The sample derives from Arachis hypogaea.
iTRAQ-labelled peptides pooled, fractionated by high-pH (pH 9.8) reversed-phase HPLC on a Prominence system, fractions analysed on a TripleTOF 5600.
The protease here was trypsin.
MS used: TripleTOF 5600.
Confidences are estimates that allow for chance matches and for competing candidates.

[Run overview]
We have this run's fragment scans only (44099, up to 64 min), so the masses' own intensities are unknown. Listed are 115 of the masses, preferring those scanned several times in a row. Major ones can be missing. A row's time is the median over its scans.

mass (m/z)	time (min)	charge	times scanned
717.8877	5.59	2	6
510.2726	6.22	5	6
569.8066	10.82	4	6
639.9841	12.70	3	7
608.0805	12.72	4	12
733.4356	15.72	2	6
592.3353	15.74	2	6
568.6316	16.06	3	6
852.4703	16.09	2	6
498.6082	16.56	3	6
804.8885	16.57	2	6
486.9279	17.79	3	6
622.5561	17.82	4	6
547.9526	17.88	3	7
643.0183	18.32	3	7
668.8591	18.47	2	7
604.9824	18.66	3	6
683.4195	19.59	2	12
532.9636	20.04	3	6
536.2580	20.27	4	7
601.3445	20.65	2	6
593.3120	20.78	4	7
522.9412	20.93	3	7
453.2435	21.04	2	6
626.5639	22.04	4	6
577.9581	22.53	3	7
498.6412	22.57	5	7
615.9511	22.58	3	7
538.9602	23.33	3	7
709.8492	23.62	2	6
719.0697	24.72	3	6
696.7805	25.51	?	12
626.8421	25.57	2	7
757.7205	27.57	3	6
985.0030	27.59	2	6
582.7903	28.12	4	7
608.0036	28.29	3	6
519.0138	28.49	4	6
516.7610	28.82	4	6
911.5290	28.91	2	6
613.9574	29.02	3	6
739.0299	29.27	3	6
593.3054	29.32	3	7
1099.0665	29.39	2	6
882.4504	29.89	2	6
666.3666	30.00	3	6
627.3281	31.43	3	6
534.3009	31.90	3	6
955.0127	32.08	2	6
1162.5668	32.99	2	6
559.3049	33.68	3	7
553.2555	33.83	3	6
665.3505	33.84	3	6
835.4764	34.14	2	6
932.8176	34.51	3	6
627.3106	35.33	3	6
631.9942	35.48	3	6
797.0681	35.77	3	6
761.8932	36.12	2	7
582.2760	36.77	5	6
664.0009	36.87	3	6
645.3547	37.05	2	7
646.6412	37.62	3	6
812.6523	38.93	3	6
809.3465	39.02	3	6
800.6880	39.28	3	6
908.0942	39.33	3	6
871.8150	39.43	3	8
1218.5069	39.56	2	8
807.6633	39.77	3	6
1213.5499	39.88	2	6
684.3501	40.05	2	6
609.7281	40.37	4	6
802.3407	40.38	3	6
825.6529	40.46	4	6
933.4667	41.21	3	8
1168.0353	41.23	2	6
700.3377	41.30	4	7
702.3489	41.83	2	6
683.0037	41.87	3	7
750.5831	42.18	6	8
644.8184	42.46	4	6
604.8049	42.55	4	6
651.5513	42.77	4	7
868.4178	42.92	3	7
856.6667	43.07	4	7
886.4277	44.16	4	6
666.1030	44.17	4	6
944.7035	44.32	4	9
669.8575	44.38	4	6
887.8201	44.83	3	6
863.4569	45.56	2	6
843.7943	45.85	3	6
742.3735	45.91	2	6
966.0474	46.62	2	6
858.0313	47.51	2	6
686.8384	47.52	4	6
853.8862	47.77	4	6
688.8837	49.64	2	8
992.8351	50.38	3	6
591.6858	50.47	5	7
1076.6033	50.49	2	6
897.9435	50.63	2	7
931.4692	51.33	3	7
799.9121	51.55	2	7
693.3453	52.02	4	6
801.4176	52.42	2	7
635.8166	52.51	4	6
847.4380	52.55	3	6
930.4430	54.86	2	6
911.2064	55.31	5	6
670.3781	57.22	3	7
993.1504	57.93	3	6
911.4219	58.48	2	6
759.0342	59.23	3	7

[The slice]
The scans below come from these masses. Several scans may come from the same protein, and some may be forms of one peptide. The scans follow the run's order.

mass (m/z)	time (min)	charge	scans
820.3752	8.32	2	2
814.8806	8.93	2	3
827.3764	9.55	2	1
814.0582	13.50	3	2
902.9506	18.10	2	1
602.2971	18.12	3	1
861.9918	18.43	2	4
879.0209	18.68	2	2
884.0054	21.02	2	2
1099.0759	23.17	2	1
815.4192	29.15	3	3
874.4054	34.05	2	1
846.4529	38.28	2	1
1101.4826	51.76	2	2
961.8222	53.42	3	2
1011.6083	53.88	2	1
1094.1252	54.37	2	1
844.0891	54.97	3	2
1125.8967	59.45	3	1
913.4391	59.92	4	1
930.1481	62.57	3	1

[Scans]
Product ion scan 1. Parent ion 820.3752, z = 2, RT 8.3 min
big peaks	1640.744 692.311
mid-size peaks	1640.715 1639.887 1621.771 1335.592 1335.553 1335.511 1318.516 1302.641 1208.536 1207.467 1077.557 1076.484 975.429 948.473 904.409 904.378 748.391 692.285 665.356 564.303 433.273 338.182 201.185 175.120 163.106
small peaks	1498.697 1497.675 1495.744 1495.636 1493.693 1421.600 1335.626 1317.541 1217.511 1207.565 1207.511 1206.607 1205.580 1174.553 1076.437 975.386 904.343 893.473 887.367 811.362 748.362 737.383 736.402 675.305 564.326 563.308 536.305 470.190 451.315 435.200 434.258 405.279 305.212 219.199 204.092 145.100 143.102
Peak identities: y1 at 175.120, y3 at 435.200, y5 at 692.311, y7 at 904.378, y8 at 975.429, y9 at 1076.484, y10 at 1207.511, b1 at 433.273, b2 at 564.303, b3 at 665.356, b4 at 736.402, b6 at 948.473, b8 at 1205.580, y7-NH3 at 887.367, a1 at 405.279, int. PDQE at 470.190, tag ion at 305.212
Putative peptide: [iTRAQ8plex]-QMTAPDQEMER, probability 0.99

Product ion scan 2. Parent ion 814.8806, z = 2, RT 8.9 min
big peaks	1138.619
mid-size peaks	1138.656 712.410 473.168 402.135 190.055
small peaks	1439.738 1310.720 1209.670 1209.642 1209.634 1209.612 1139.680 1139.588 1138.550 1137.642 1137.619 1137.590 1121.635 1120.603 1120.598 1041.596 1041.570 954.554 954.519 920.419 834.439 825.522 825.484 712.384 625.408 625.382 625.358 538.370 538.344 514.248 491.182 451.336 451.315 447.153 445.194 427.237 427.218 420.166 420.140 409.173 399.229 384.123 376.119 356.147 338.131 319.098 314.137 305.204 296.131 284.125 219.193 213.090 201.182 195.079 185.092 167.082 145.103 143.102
Peak identities: y1 at 451.315, y2 at 538.344, y3 at 625.382, y4 at 712.410, y5 at 825.484, y6 at 954.554, y7 at 1041.570, y8 at 1138.619, y9 at 1209.670, y10 at 1310.720, y11 at 1439.738, b1 at 190.055, b2 at 319.098, b3 at 420.140, b4 at 491.182, y8-H2O at 1120.603, b3-CH4SO at 356.147, b3-H2O at 402.135, b4-H2O at 473.168, int. PS-H2O at 167.082, int. PS at 185.092, int. PSEI at 427.218, int. PSEIS at 514.248
Putative peptide: [Acetyl]-M[Oxidation]ETAPSEISSSK[iTRAQ8plex], probability 0.99

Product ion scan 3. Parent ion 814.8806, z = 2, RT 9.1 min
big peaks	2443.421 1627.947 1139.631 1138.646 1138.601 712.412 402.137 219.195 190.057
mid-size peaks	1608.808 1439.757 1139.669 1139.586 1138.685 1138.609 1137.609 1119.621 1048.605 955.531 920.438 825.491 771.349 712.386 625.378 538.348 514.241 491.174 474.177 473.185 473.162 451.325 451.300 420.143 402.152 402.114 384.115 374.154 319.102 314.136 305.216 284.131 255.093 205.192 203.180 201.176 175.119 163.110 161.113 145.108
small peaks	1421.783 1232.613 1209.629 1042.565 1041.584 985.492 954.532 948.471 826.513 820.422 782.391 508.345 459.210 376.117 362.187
Same precursor as scan 2 and at about the same time. Recurring here: that scan's y2, y3, y4, y5, y6, y7, y8 and y11.
Peak identities: y1 at 451.325, y2 at 538.348, y3 at 625.378, y4 at 712.412, y5 at 825.491, y6 at 954.532, y7 at 1041.584, y8 at 1138.609, y11 at 1439.757, b1 at 190.057, b2 at 319.102, b3 at 420.143, b4 at 491.174, b3-H2O at 402.137, b4-H2O at 473.162, int. PSE at 314.136
Putative peptide: [Acetyl]-M[Oxidation]ETAPSEISSSK[iTRAQ8plex], probability 0.99

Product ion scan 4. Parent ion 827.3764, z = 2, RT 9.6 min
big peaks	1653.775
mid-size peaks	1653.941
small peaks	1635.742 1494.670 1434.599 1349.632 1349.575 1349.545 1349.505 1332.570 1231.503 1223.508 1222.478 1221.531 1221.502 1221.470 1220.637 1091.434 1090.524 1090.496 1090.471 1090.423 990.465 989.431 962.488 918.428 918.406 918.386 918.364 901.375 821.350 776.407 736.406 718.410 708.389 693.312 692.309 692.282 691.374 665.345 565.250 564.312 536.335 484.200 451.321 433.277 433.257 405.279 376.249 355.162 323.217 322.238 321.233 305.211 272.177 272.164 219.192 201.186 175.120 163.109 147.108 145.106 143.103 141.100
Peak identities: y1 at 175.120, y5 at 692.309, y6 at 821.350, y7 at 918.406, y8 at 989.431, y9 at 1090.471, y10 at 1221.531, b1 at 433.277, b2 at 564.312, b4 at 736.406, b6 at 962.488, y7-NH3 at 901.375, a1 at 405.279
Putative peptide: [iTRAQ8plex]-QMTAPEQEMER, probability 0.99

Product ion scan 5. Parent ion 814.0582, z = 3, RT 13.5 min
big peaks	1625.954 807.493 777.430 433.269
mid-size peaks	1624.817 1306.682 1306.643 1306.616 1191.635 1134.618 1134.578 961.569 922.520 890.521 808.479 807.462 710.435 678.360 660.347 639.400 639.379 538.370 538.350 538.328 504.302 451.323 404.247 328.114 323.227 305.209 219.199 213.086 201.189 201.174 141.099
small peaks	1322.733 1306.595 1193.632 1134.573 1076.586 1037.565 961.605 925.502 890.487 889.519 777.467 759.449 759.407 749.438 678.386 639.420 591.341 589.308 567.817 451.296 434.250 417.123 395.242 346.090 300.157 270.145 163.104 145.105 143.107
Peak identities: y1 at 451.323, y2 at 538.350, y3 at 639.400, y4 at 710.435, y5 at 807.493, y5++ at 404.247, y6 at 922.520, y8 at 1134.578, b1 at 433.269, b2 at 504.302, b3 at 591.341, b4 at 678.360, b5 at 777.430, b6 at 890.521, b7 at 961.569, b8 at 1076.586, b9 at 1191.635, b10 at 1306.643, y5-H2O++ at 395.242, int. DP at 213.086, int. PAT at 270.145, int. LAD at 300.157, int. DDP at 328.114, int. DDD at 346.090, int. ADDD at 417.123
Putative peptide: [iTRAQ8plex]-QASSVLADDDPDDPATSK[iTRAQ8plex], probability 0.99

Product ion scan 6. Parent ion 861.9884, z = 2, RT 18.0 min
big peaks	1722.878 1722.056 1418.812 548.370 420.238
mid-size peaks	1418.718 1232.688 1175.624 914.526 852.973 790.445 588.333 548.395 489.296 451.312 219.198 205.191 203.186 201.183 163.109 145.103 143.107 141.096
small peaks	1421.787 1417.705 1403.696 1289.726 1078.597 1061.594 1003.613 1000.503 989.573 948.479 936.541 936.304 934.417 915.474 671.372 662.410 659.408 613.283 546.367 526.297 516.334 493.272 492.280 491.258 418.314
Peak identities: y1 at 451.312, y2 at 548.370, y3 at 662.410, b1 at 420.238, b3 at 588.333, b7 at 914.526, b8 at 1061.594, b9 at 1175.624
Putative peptide: [iTRAQ8plex]-DAPVVGAFNPK[iTRAQ8plex], probability 0.99

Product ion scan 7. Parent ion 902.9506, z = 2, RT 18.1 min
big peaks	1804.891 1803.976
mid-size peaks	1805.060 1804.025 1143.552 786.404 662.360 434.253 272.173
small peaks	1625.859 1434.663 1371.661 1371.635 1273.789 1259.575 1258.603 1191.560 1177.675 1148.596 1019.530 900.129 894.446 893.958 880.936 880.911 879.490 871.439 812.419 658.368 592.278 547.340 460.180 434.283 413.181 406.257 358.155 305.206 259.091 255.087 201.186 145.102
Peak identities: y2 at 272.173, y7 at 786.404, y10 at 1143.552, y11 at 1258.603, y12 at 1371.661, b1 at 434.253, b2 at 547.340, b3 at 662.360, b6 at 1019.530, b10 at 1434.663, a1 at 406.257, p-H2O++ at 893.958, p-NH3++ at 894.446
Putative peptide: [iTRAQ8plex]-EIDLEDENTAVPR, probability 0.99

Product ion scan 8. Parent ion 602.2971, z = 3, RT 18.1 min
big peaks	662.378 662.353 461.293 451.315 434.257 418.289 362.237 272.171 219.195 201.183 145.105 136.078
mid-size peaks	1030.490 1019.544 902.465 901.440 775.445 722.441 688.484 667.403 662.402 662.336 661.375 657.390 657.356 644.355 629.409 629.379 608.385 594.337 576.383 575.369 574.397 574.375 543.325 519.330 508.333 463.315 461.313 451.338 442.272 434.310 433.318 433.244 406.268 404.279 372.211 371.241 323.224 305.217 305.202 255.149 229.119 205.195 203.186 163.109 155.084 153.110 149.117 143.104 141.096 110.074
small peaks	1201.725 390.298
Peak identities: y2 at 272.171, y3 at 371.241, y4 at 442.272, y5 at 543.325, y6 at 657.356, y8 at 901.440, y9 at 1030.490, b1 at 434.257, b3 at 662.378, b4 at 775.445, y2-NH3 at 255.149, b3-H2O at 644.355, a1 at 406.268
Putative peptide: [iTRAQ8plex]-EIDLEDENTAVPR, probability 0.99

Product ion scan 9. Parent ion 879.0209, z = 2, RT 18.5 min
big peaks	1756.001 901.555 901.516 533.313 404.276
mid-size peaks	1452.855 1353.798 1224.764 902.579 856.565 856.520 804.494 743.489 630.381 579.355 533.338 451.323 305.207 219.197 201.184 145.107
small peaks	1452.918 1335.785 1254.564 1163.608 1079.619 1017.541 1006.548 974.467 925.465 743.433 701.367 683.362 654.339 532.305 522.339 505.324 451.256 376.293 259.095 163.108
Peak identities: y1 at 451.323, y5 at 804.494, y6 at 901.555, y9 at 1224.764, y10 at 1353.798, b1 at 404.276, b2 at 533.313, b3 at 630.381, y10-H2O at 1335.785, a1 at 376.293, a2 at 505.324
Putative peptide: [iTRAQ8plex]-VEPLLPPQGAK[iTRAQ8plex], probability 0.99

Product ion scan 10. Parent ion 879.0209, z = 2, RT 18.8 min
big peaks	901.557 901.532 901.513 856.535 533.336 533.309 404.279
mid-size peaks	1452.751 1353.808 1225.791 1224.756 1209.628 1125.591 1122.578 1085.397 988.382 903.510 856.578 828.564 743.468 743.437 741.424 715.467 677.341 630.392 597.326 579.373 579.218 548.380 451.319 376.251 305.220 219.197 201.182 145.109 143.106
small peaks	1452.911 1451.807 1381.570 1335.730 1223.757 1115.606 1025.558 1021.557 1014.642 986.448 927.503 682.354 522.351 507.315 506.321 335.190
The same precursor as scan 9 and at about the same time. The peaks in common include that scan's b1, y1, y9 and y10.
Peak identities: y1 at 451.319, y2 at 522.351, y3 at 579.373, y6 at 901.532, y7 at 1014.642, y9 at 1224.756, y10 at 1353.808, b1 at 404.279, b4 at 743.468, b5 at 856.535, a4 at 715.467
Putative peptide: [iTRAQ8plex]-VEPLLPPQGAK[iTRAQ8plex], probability 0.99

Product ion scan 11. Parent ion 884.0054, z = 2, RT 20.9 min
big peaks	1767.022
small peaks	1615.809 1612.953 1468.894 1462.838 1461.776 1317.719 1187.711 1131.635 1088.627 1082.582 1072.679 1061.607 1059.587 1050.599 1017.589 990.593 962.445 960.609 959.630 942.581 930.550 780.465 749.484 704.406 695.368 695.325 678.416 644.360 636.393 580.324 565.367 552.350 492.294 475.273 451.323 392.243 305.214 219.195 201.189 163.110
Peak identities: y1 at 451.323, y2 at 565.367, y3 at 636.393, y4 at 749.484, y6 at 959.630, y8 at 1187.711, b1 at 392.243, b3 at 580.324, b8 at 1131.635, y6-NH3 at 942.581, b2-H2O at 475.273, tag ion at 305.214
Putative peptide: [iTRAQ8plex]-STSDLPIIANK[iTRAQ8plex], probability 0.99

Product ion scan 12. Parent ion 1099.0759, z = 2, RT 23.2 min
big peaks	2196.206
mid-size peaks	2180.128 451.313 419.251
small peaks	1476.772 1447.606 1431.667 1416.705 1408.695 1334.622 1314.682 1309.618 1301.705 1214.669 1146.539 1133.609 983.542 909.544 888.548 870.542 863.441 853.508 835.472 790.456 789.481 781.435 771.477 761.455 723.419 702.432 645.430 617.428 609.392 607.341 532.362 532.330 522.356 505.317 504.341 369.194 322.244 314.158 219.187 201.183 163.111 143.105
Peak identities: y1 at 451.313, y2 at 522.356, y3 at 609.392, y5 at 781.435, y8 at 1146.539, y9 at 1309.618, y10 at 1408.695, b1 at 419.251, b2 at 532.330, b3 at 645.430, b4 at 702.432, b5 at 789.481, b6 at 888.548, b8 at 1214.669, b9 at 1301.705, b10 at 1416.705, b5-H2O at 771.477, b6-H2O at 870.542, a2 at 504.341, a3 at 617.428
Putative peptide: [iTRAQ8plex]-NLIGSVYYSDGDSAK[iTRAQ8plex], probability 0.99

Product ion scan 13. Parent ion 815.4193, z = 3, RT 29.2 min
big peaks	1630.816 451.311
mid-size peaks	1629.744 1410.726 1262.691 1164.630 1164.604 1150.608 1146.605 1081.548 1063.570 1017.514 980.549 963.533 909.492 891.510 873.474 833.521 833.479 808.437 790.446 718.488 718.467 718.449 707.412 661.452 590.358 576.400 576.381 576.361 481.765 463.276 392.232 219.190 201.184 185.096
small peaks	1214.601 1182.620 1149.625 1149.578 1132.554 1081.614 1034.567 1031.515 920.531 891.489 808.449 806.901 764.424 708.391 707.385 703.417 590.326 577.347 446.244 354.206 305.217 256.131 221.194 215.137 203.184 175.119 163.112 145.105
Peak identities: y1 at 451.311, y3 at 661.452, y4 at 718.467, y6 at 920.531, y7 at 1034.567, y8 at 1149.578, y9 at 1262.691, b2 at 463.276, b3 at 576.361, b4 at 707.412, b5 at 808.449, b6 at 909.492, b7 at 980.549, b9 at 1182.620, b11 at 1410.726, y8-NH3 at 1132.554, b5-H2O at 790.446, b6-H2O at 891.489, b8-H2O at 1063.570, b9-H2O at 1164.630
Putative peptide: [iTRAQ8plex]-SAIMTTATTLDNSN[Deamidated]GPIK[iTRAQ8plex], probability 0.95

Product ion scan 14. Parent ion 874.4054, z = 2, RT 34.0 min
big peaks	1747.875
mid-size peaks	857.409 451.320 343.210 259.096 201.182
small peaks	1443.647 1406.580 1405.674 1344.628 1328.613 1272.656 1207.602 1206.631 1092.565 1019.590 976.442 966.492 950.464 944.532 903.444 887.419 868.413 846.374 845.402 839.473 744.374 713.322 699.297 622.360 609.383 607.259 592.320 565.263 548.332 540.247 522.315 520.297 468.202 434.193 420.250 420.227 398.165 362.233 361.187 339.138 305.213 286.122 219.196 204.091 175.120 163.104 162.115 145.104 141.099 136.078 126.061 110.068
Peak identities: y1 at 175.120, y3 at 343.210, y8 at 903.444, y11 at 1328.613, b1 at 420.250, b4 at 845.402, b5 at 976.442, immonium Y at 136.078, tag ion at 305.213
Putative peptide: [iTRAQ8plex]-DFYDMLSNDPAR, probability 0.90

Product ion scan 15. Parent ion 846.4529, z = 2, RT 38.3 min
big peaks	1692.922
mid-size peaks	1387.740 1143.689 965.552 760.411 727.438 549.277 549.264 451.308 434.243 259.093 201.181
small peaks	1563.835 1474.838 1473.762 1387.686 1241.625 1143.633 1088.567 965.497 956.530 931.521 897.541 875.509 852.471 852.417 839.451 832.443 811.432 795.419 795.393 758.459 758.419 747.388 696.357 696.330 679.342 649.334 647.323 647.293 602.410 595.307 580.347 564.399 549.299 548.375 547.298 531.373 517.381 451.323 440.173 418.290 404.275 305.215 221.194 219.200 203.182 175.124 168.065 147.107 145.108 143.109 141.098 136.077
Peak identities: y1 at 451.323, y3 at 727.438, y5 at 897.541, y7 at 1143.689, b2 at 549.277, b3 at 696.357, b4 at 795.419, b8 at 1241.625, tag ion at 305.215
Putative peptide: [iTRAQ8plex]-EDFVGLFEK[iTRAQ8plex], probability 0.90

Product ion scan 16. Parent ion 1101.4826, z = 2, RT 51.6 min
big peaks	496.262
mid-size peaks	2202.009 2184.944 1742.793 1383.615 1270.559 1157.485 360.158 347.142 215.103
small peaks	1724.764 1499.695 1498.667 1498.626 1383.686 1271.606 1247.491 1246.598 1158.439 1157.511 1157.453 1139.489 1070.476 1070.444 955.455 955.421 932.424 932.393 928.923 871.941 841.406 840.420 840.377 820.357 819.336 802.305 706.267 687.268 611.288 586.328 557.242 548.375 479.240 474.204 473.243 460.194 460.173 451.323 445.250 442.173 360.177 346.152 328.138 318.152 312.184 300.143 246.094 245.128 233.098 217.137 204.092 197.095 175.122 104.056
Peak identities: y1 at 175.122, y2 at 312.184, y4 at 496.262, y5 at 611.288, y8 at 955.421, y9 at 1070.444, y10 at 1157.485, y11 at 1270.559, y13 at 1498.667, y15 at 1742.793, y16++ at 928.923, b2 at 215.103, b4 at 460.194, b5 at 557.242, b7 at 819.336, b8 at 932.424, y4-NH3 at 479.240, y10-H2O at 1139.489, y15-H2O at 1724.764, b2-H2O at 197.095, b3-H2O at 328.138, b4-H2O at 442.173, b6-NH3 at 687.268, b7-NH3 at 802.305, a3 at 318.152, int. PF at 245.128, int. PFD at 360.158, int. PFDL at 473.243, int. PFDLL at 586.328
Putative peptide: [Acetyl]-ATMNPFDLLSDDTQDPSHR, probability 0.99

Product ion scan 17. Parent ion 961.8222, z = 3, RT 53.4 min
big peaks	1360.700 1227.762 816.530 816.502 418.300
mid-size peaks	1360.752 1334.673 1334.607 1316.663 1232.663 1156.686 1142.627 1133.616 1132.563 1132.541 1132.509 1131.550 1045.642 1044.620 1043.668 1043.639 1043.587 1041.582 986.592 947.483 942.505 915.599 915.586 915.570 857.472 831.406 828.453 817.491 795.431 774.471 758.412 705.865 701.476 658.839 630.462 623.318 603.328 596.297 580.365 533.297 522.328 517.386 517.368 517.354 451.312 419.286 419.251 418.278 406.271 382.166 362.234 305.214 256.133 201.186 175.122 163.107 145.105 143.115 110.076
Peak identities: y1 at 175.122, y10 at 1133.616, y11 at 1232.663, y12 at 1360.700, b1 at 419.251, b2 at 533.297, b4 at 758.412, b5 at 857.472, b10++ at 705.865, tag ion at 305.214
Putative peptide: [iTRAQ8plex]-NNPQVLGMN[Deamidated]HIQVFEAVVNELGR, probability 0.55 or [iTRAQ8plex]-NNPQVLGMNHIQVFEAVVNELGR picked at isotope +1, probability 0.10 or none of these, probability 0.35
The extra dalton could be deamidation or an isotope peak.

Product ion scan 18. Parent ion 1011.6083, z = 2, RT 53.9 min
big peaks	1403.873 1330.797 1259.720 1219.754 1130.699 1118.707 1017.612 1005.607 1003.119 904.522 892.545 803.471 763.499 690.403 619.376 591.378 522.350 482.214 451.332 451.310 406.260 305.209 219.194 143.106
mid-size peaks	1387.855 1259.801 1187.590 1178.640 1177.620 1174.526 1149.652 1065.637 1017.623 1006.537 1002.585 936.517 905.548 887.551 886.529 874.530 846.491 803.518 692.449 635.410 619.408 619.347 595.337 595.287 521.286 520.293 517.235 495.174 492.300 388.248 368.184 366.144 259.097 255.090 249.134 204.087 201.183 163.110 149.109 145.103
Peak identities: y1 at 451.310, y2 at 522.350, y4 at 692.449, y5 at 763.499, y6 at 892.545, y7 at 1005.607, y8 at 1118.707, y9 at 1219.754, y11 at 1403.873, b1 at 406.260, b3 at 619.376, b4 at 690.403, b7 at 1017.623, b8 at 1130.699, b10 at 1330.797, y6-H2O at 874.530, b6-H2O at 886.529, a2 at 492.300, a3 at 591.378, p-NH3++ at 1003.119
Putative peptide: [iTRAQ8plex]-TNVALTLLEAGLAK[iTRAQ8plex], probability 0.99

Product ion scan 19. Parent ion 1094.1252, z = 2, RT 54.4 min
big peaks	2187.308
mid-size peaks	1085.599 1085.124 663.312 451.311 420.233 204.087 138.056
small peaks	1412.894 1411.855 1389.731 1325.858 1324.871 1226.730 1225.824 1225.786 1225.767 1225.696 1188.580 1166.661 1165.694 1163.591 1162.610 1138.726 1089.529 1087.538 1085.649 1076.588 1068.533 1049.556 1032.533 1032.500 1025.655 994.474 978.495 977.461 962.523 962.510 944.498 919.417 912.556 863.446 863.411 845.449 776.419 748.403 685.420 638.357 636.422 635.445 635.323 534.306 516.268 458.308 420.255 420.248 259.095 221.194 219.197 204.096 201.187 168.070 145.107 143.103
Peak identities: y4 at 458.308, y8 at 912.556, y9 at 1025.655, y10 at 1138.726, y11 at 1225.767, y13 at 1411.855, b1 at 420.233, b3 at 663.312, b4 at 776.419, b5 at 863.446, b6 at 962.510, b7 at 1049.556, b8 at 1162.610, b10 at 1389.731, b2-H2O at 516.268, b6-H2O at 944.498, b7-NH3 at 1032.500, a3 at 635.323, p-H2O++ at 1085.124
Putative peptide: [iTRAQ8plex]-DNELSVSLLNIQVGLIR, probability 0.99

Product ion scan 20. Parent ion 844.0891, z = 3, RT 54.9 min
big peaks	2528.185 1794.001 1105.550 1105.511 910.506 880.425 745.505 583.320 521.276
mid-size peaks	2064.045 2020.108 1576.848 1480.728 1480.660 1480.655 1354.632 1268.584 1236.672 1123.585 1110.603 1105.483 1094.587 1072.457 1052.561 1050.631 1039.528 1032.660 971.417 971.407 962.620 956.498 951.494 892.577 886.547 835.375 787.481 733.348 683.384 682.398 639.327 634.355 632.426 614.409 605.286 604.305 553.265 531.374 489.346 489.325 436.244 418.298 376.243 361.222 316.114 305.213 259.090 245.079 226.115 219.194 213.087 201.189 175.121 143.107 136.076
Peak identities: y1 at 175.121, y5 at 605.286, y6 at 733.348, y7 at 880.425, y9 at 1105.511, y9++ at 553.265, y10 at 1268.584, y12 at 1480.660, b1 at 418.298, b2 at 531.374, b3 at 632.426, b4 at 745.505, b5 at 892.577, b7 at 1050.631, b3-H2O at 614.409, b7-H2O at 1032.660, immonium Y at 136.076, tag ion at 305.213
Putative peptide: [iTRAQ8plex]-LITLFSAPDYPQFQATEER, probability 0.99

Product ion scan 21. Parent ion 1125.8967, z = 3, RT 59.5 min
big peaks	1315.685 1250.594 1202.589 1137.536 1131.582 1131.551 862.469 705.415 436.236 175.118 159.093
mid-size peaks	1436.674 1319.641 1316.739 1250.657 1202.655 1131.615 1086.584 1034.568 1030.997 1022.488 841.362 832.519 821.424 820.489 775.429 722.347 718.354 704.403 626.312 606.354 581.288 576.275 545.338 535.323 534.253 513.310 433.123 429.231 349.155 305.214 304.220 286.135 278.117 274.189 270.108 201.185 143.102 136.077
Peak identities: y1 at 175.118, y2 at 274.189, y5 at 545.338, y8 at 862.469, y11 at 1131.582, y13 at 1315.685, b2 at 535.323, b3 at 606.354, b4 at 705.415, b8 at 1137.536, int. PGD at 270.108, immonium Y at 136.077, immonium W at 159.093
Putative peptide: [iTRAQ8plex]-MVAVDSDDLWYAYNLIAPGDSVMAVTVR, probability 0.90

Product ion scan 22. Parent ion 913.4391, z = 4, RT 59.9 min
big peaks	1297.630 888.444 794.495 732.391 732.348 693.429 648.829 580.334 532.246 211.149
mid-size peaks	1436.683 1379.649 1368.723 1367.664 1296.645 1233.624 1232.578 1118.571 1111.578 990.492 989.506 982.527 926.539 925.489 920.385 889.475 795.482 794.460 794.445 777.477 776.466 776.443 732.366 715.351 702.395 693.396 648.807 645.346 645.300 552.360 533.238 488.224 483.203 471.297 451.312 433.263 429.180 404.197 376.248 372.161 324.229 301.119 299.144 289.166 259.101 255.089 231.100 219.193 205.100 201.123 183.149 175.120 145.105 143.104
Peak identities: y1 at 175.120, y2 at 289.166, y3 at 404.197, y4 at 532.246, y6 at 732.366, y8 at 888.444, y9 at 989.506, y11 at 1232.578, y12 at 1379.649, y13 at 1436.683, b1 at 376.248, b2 at 433.263, b3 at 580.334, b4 at 693.429, b5 at 794.460, b7 at 982.527, b8 at 1111.578, b10 at 1296.645, y6-NH3 at 715.351, b5-H2O at 776.466, int. PLI at 324.229, int. PLIF at 471.297, b5-H2O M+1 at 777.477
Putative peptide: [iTRAQ8plex]-AGFLTMGENAAPLIFTEFGFDQTGVSIQDNR, probability 0.99

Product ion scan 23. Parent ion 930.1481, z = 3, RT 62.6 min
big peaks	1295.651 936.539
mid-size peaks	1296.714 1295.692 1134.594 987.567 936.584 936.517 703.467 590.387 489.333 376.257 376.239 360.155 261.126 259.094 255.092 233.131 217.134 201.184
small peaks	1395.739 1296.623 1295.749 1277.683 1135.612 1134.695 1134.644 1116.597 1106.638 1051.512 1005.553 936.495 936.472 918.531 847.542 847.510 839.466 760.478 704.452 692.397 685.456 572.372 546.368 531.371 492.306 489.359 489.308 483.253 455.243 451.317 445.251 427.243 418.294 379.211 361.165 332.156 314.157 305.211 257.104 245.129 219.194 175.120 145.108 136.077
Peak identities: y1 at 175.120, y3 at 379.211, y6 at 692.397, y7 at 839.466, y8 at 936.539, y11 at 1295.692, b1 at 376.257, b2 at 489.333, b3 at 590.387, b4 at 703.467, b5 at 760.478, b6 at 847.510, b9 at 1134.644, y8-H2O at 918.531, y11-H2O at 1277.683, b3-H2O at 572.372, b4-H2O at 685.456, b8-H2O at 987.567, a9 at 1106.638, int. PFD at 360.155, immonium Y at 136.077, tag ion at 305.211
Putative peptide: [iTRAQ8plex]-AITLGSGTEPYVPFDPFSILFGR, probability 0.99

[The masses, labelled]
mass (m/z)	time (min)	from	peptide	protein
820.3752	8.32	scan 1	[iTRAQ8plex]-QMTAPDQEMER	MI domain-containing protein (A0A445EN38)
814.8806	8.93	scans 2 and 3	[Acetyl]-M[Oxidation]ETAPSEISSSK[iTRAQ8plex]	S-formylglutathione hydrolase (A0A445CLS5)
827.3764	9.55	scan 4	[iTRAQ8plex]-QMTAPEQEMER	a variant or close relative of MI domain-containing protein (A0A445EN38)
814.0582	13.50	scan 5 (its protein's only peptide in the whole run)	[iTRAQ8plex]-QASSVLADDDPDDPATSK[iTRAQ8plex]	dynamin GTPase (A0A445AYL0) (rests on one peptide)
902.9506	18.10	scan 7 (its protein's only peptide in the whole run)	[iTRAQ8plex]-EIDLEDENTAVPR	Brix domain-containing protein (A0A444Z6K9) (rests on one peptide)
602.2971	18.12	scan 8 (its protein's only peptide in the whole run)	[iTRAQ8plex]-EIDLEDENTAVPR	Brix domain-containing protein (A0A444Z6K9) (rests on one peptide)
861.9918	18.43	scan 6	[iTRAQ8plex]-DAPVVGAFNPK[iTRAQ8plex]	Ribonuclease (A0A445C1J4)
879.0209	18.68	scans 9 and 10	[iTRAQ8plex]-VEPLLPPQGAK[iTRAQ8plex]	tRNA-binding domain-containing protein (A0A445B5W2)
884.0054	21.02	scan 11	[iTRAQ8plex]-STSDLPIIANK[iTRAQ8plex]	Enoyl reductase (ER) domain-containing protein (A0A445A786)
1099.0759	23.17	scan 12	[iTRAQ8plex]-NLIGSVYYSDGDSAK[iTRAQ8plex]	Ribonuclease (A0A445C1J4)
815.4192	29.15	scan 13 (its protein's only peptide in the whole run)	[iTRAQ8plex]-SAIMTTATTLDNSN[Deamidated]GPIK[iTRAQ8plex]	Subtilisin-like protease (A0A445DC98) (rests on one peptide)
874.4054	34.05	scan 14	[iTRAQ8plex]-DFYDMLSNDPAR	Protein pelota homolog (A0A6B9VAX2)
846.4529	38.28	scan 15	[iTRAQ8plex]-EDFVGLFEK[iTRAQ8plex]	tRNA-binding domain-containing protein (A0A445B5W2)
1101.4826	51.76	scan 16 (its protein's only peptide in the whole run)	[Acetyl]-ATMNPFDLLSDDTQDPSHR	a variant or close relative of Hyaluronan/mRNA-binding protein domain-containing protein (A0A445BNJ1) (rests on one peptide)
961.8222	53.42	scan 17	[iTRAQ8plex]-NNPQVLGMN[Deamidated]HIQVFEAVVNELGR (uncertain)	Glycoside hydrolase family 5 domain-containing protein (A0A445E6U9), if the peptide is right
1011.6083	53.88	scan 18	[iTRAQ8plex]-TNVALTLLEAGLAK[iTRAQ8plex]	Ribonuclease (A0A445C1J4)
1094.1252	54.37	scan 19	[iTRAQ8plex]-DNELSVSLLNIQVGLIR	tRNA-binding domain-containing protein (A0A445B5W2)
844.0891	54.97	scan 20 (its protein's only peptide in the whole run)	[iTRAQ8plex]-LITLFSAPDYPQFQATEER	Serine/threonine-protein phosphatase (A0A445ETZ6) (rests on one peptide)
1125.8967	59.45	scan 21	[iTRAQ8plex]-MVAVDSDDLWYAYNLIAPGDSVMAVTVR	Protein pelota homolog (A0A6B9VAX2)
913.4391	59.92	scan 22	[iTRAQ8plex]-AGFLTMGENAAPLIFTEFGFDQTGVSIQDNR	Glycoside hydrolase family 5 domain-containing protein (A0A445E6U9)
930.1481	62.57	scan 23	[iTRAQ8plex]-AITLGSGTEPYVPFDPFSILFGR	Enoyl reductase (ER) domain-containing protein (A0A445A786)

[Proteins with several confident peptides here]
- Scans 1 and 4: 2 peptides of MI domain-containing protein (Ahy_A01g001384, A0A445EN38) or of its close relatives.
- Scans 6, 12 and 18: 3 peptides of Ribonuclease (Ahy_A08g041069, A0A445C1J4). These scans cover residues 305-319, 670-683 and 775-785 of its 992 residues.
- Scans 9, 10, 15 and 19: 3 peptides of tRNA-binding domain-containing protein (Ahy_A10g048788, A0A445B5W2). These scans cover residues 137-145, 236-252 and 327-337 of its 401 residues.
- Scans 11 and 23: 2 peptides of Enoyl reductase (ER) domain-containing protein (Ahy_B03g067565, A0A445A786). These scans cover residues 409-431 and 443-453 of its 493 residues.
- Scans 14 and 21: 2 peptides of Protein pelota homolog (DS421_19g656430, A0A6B9VAX2). These scans cover residues 18-45 and 281-292 of its 379 residues.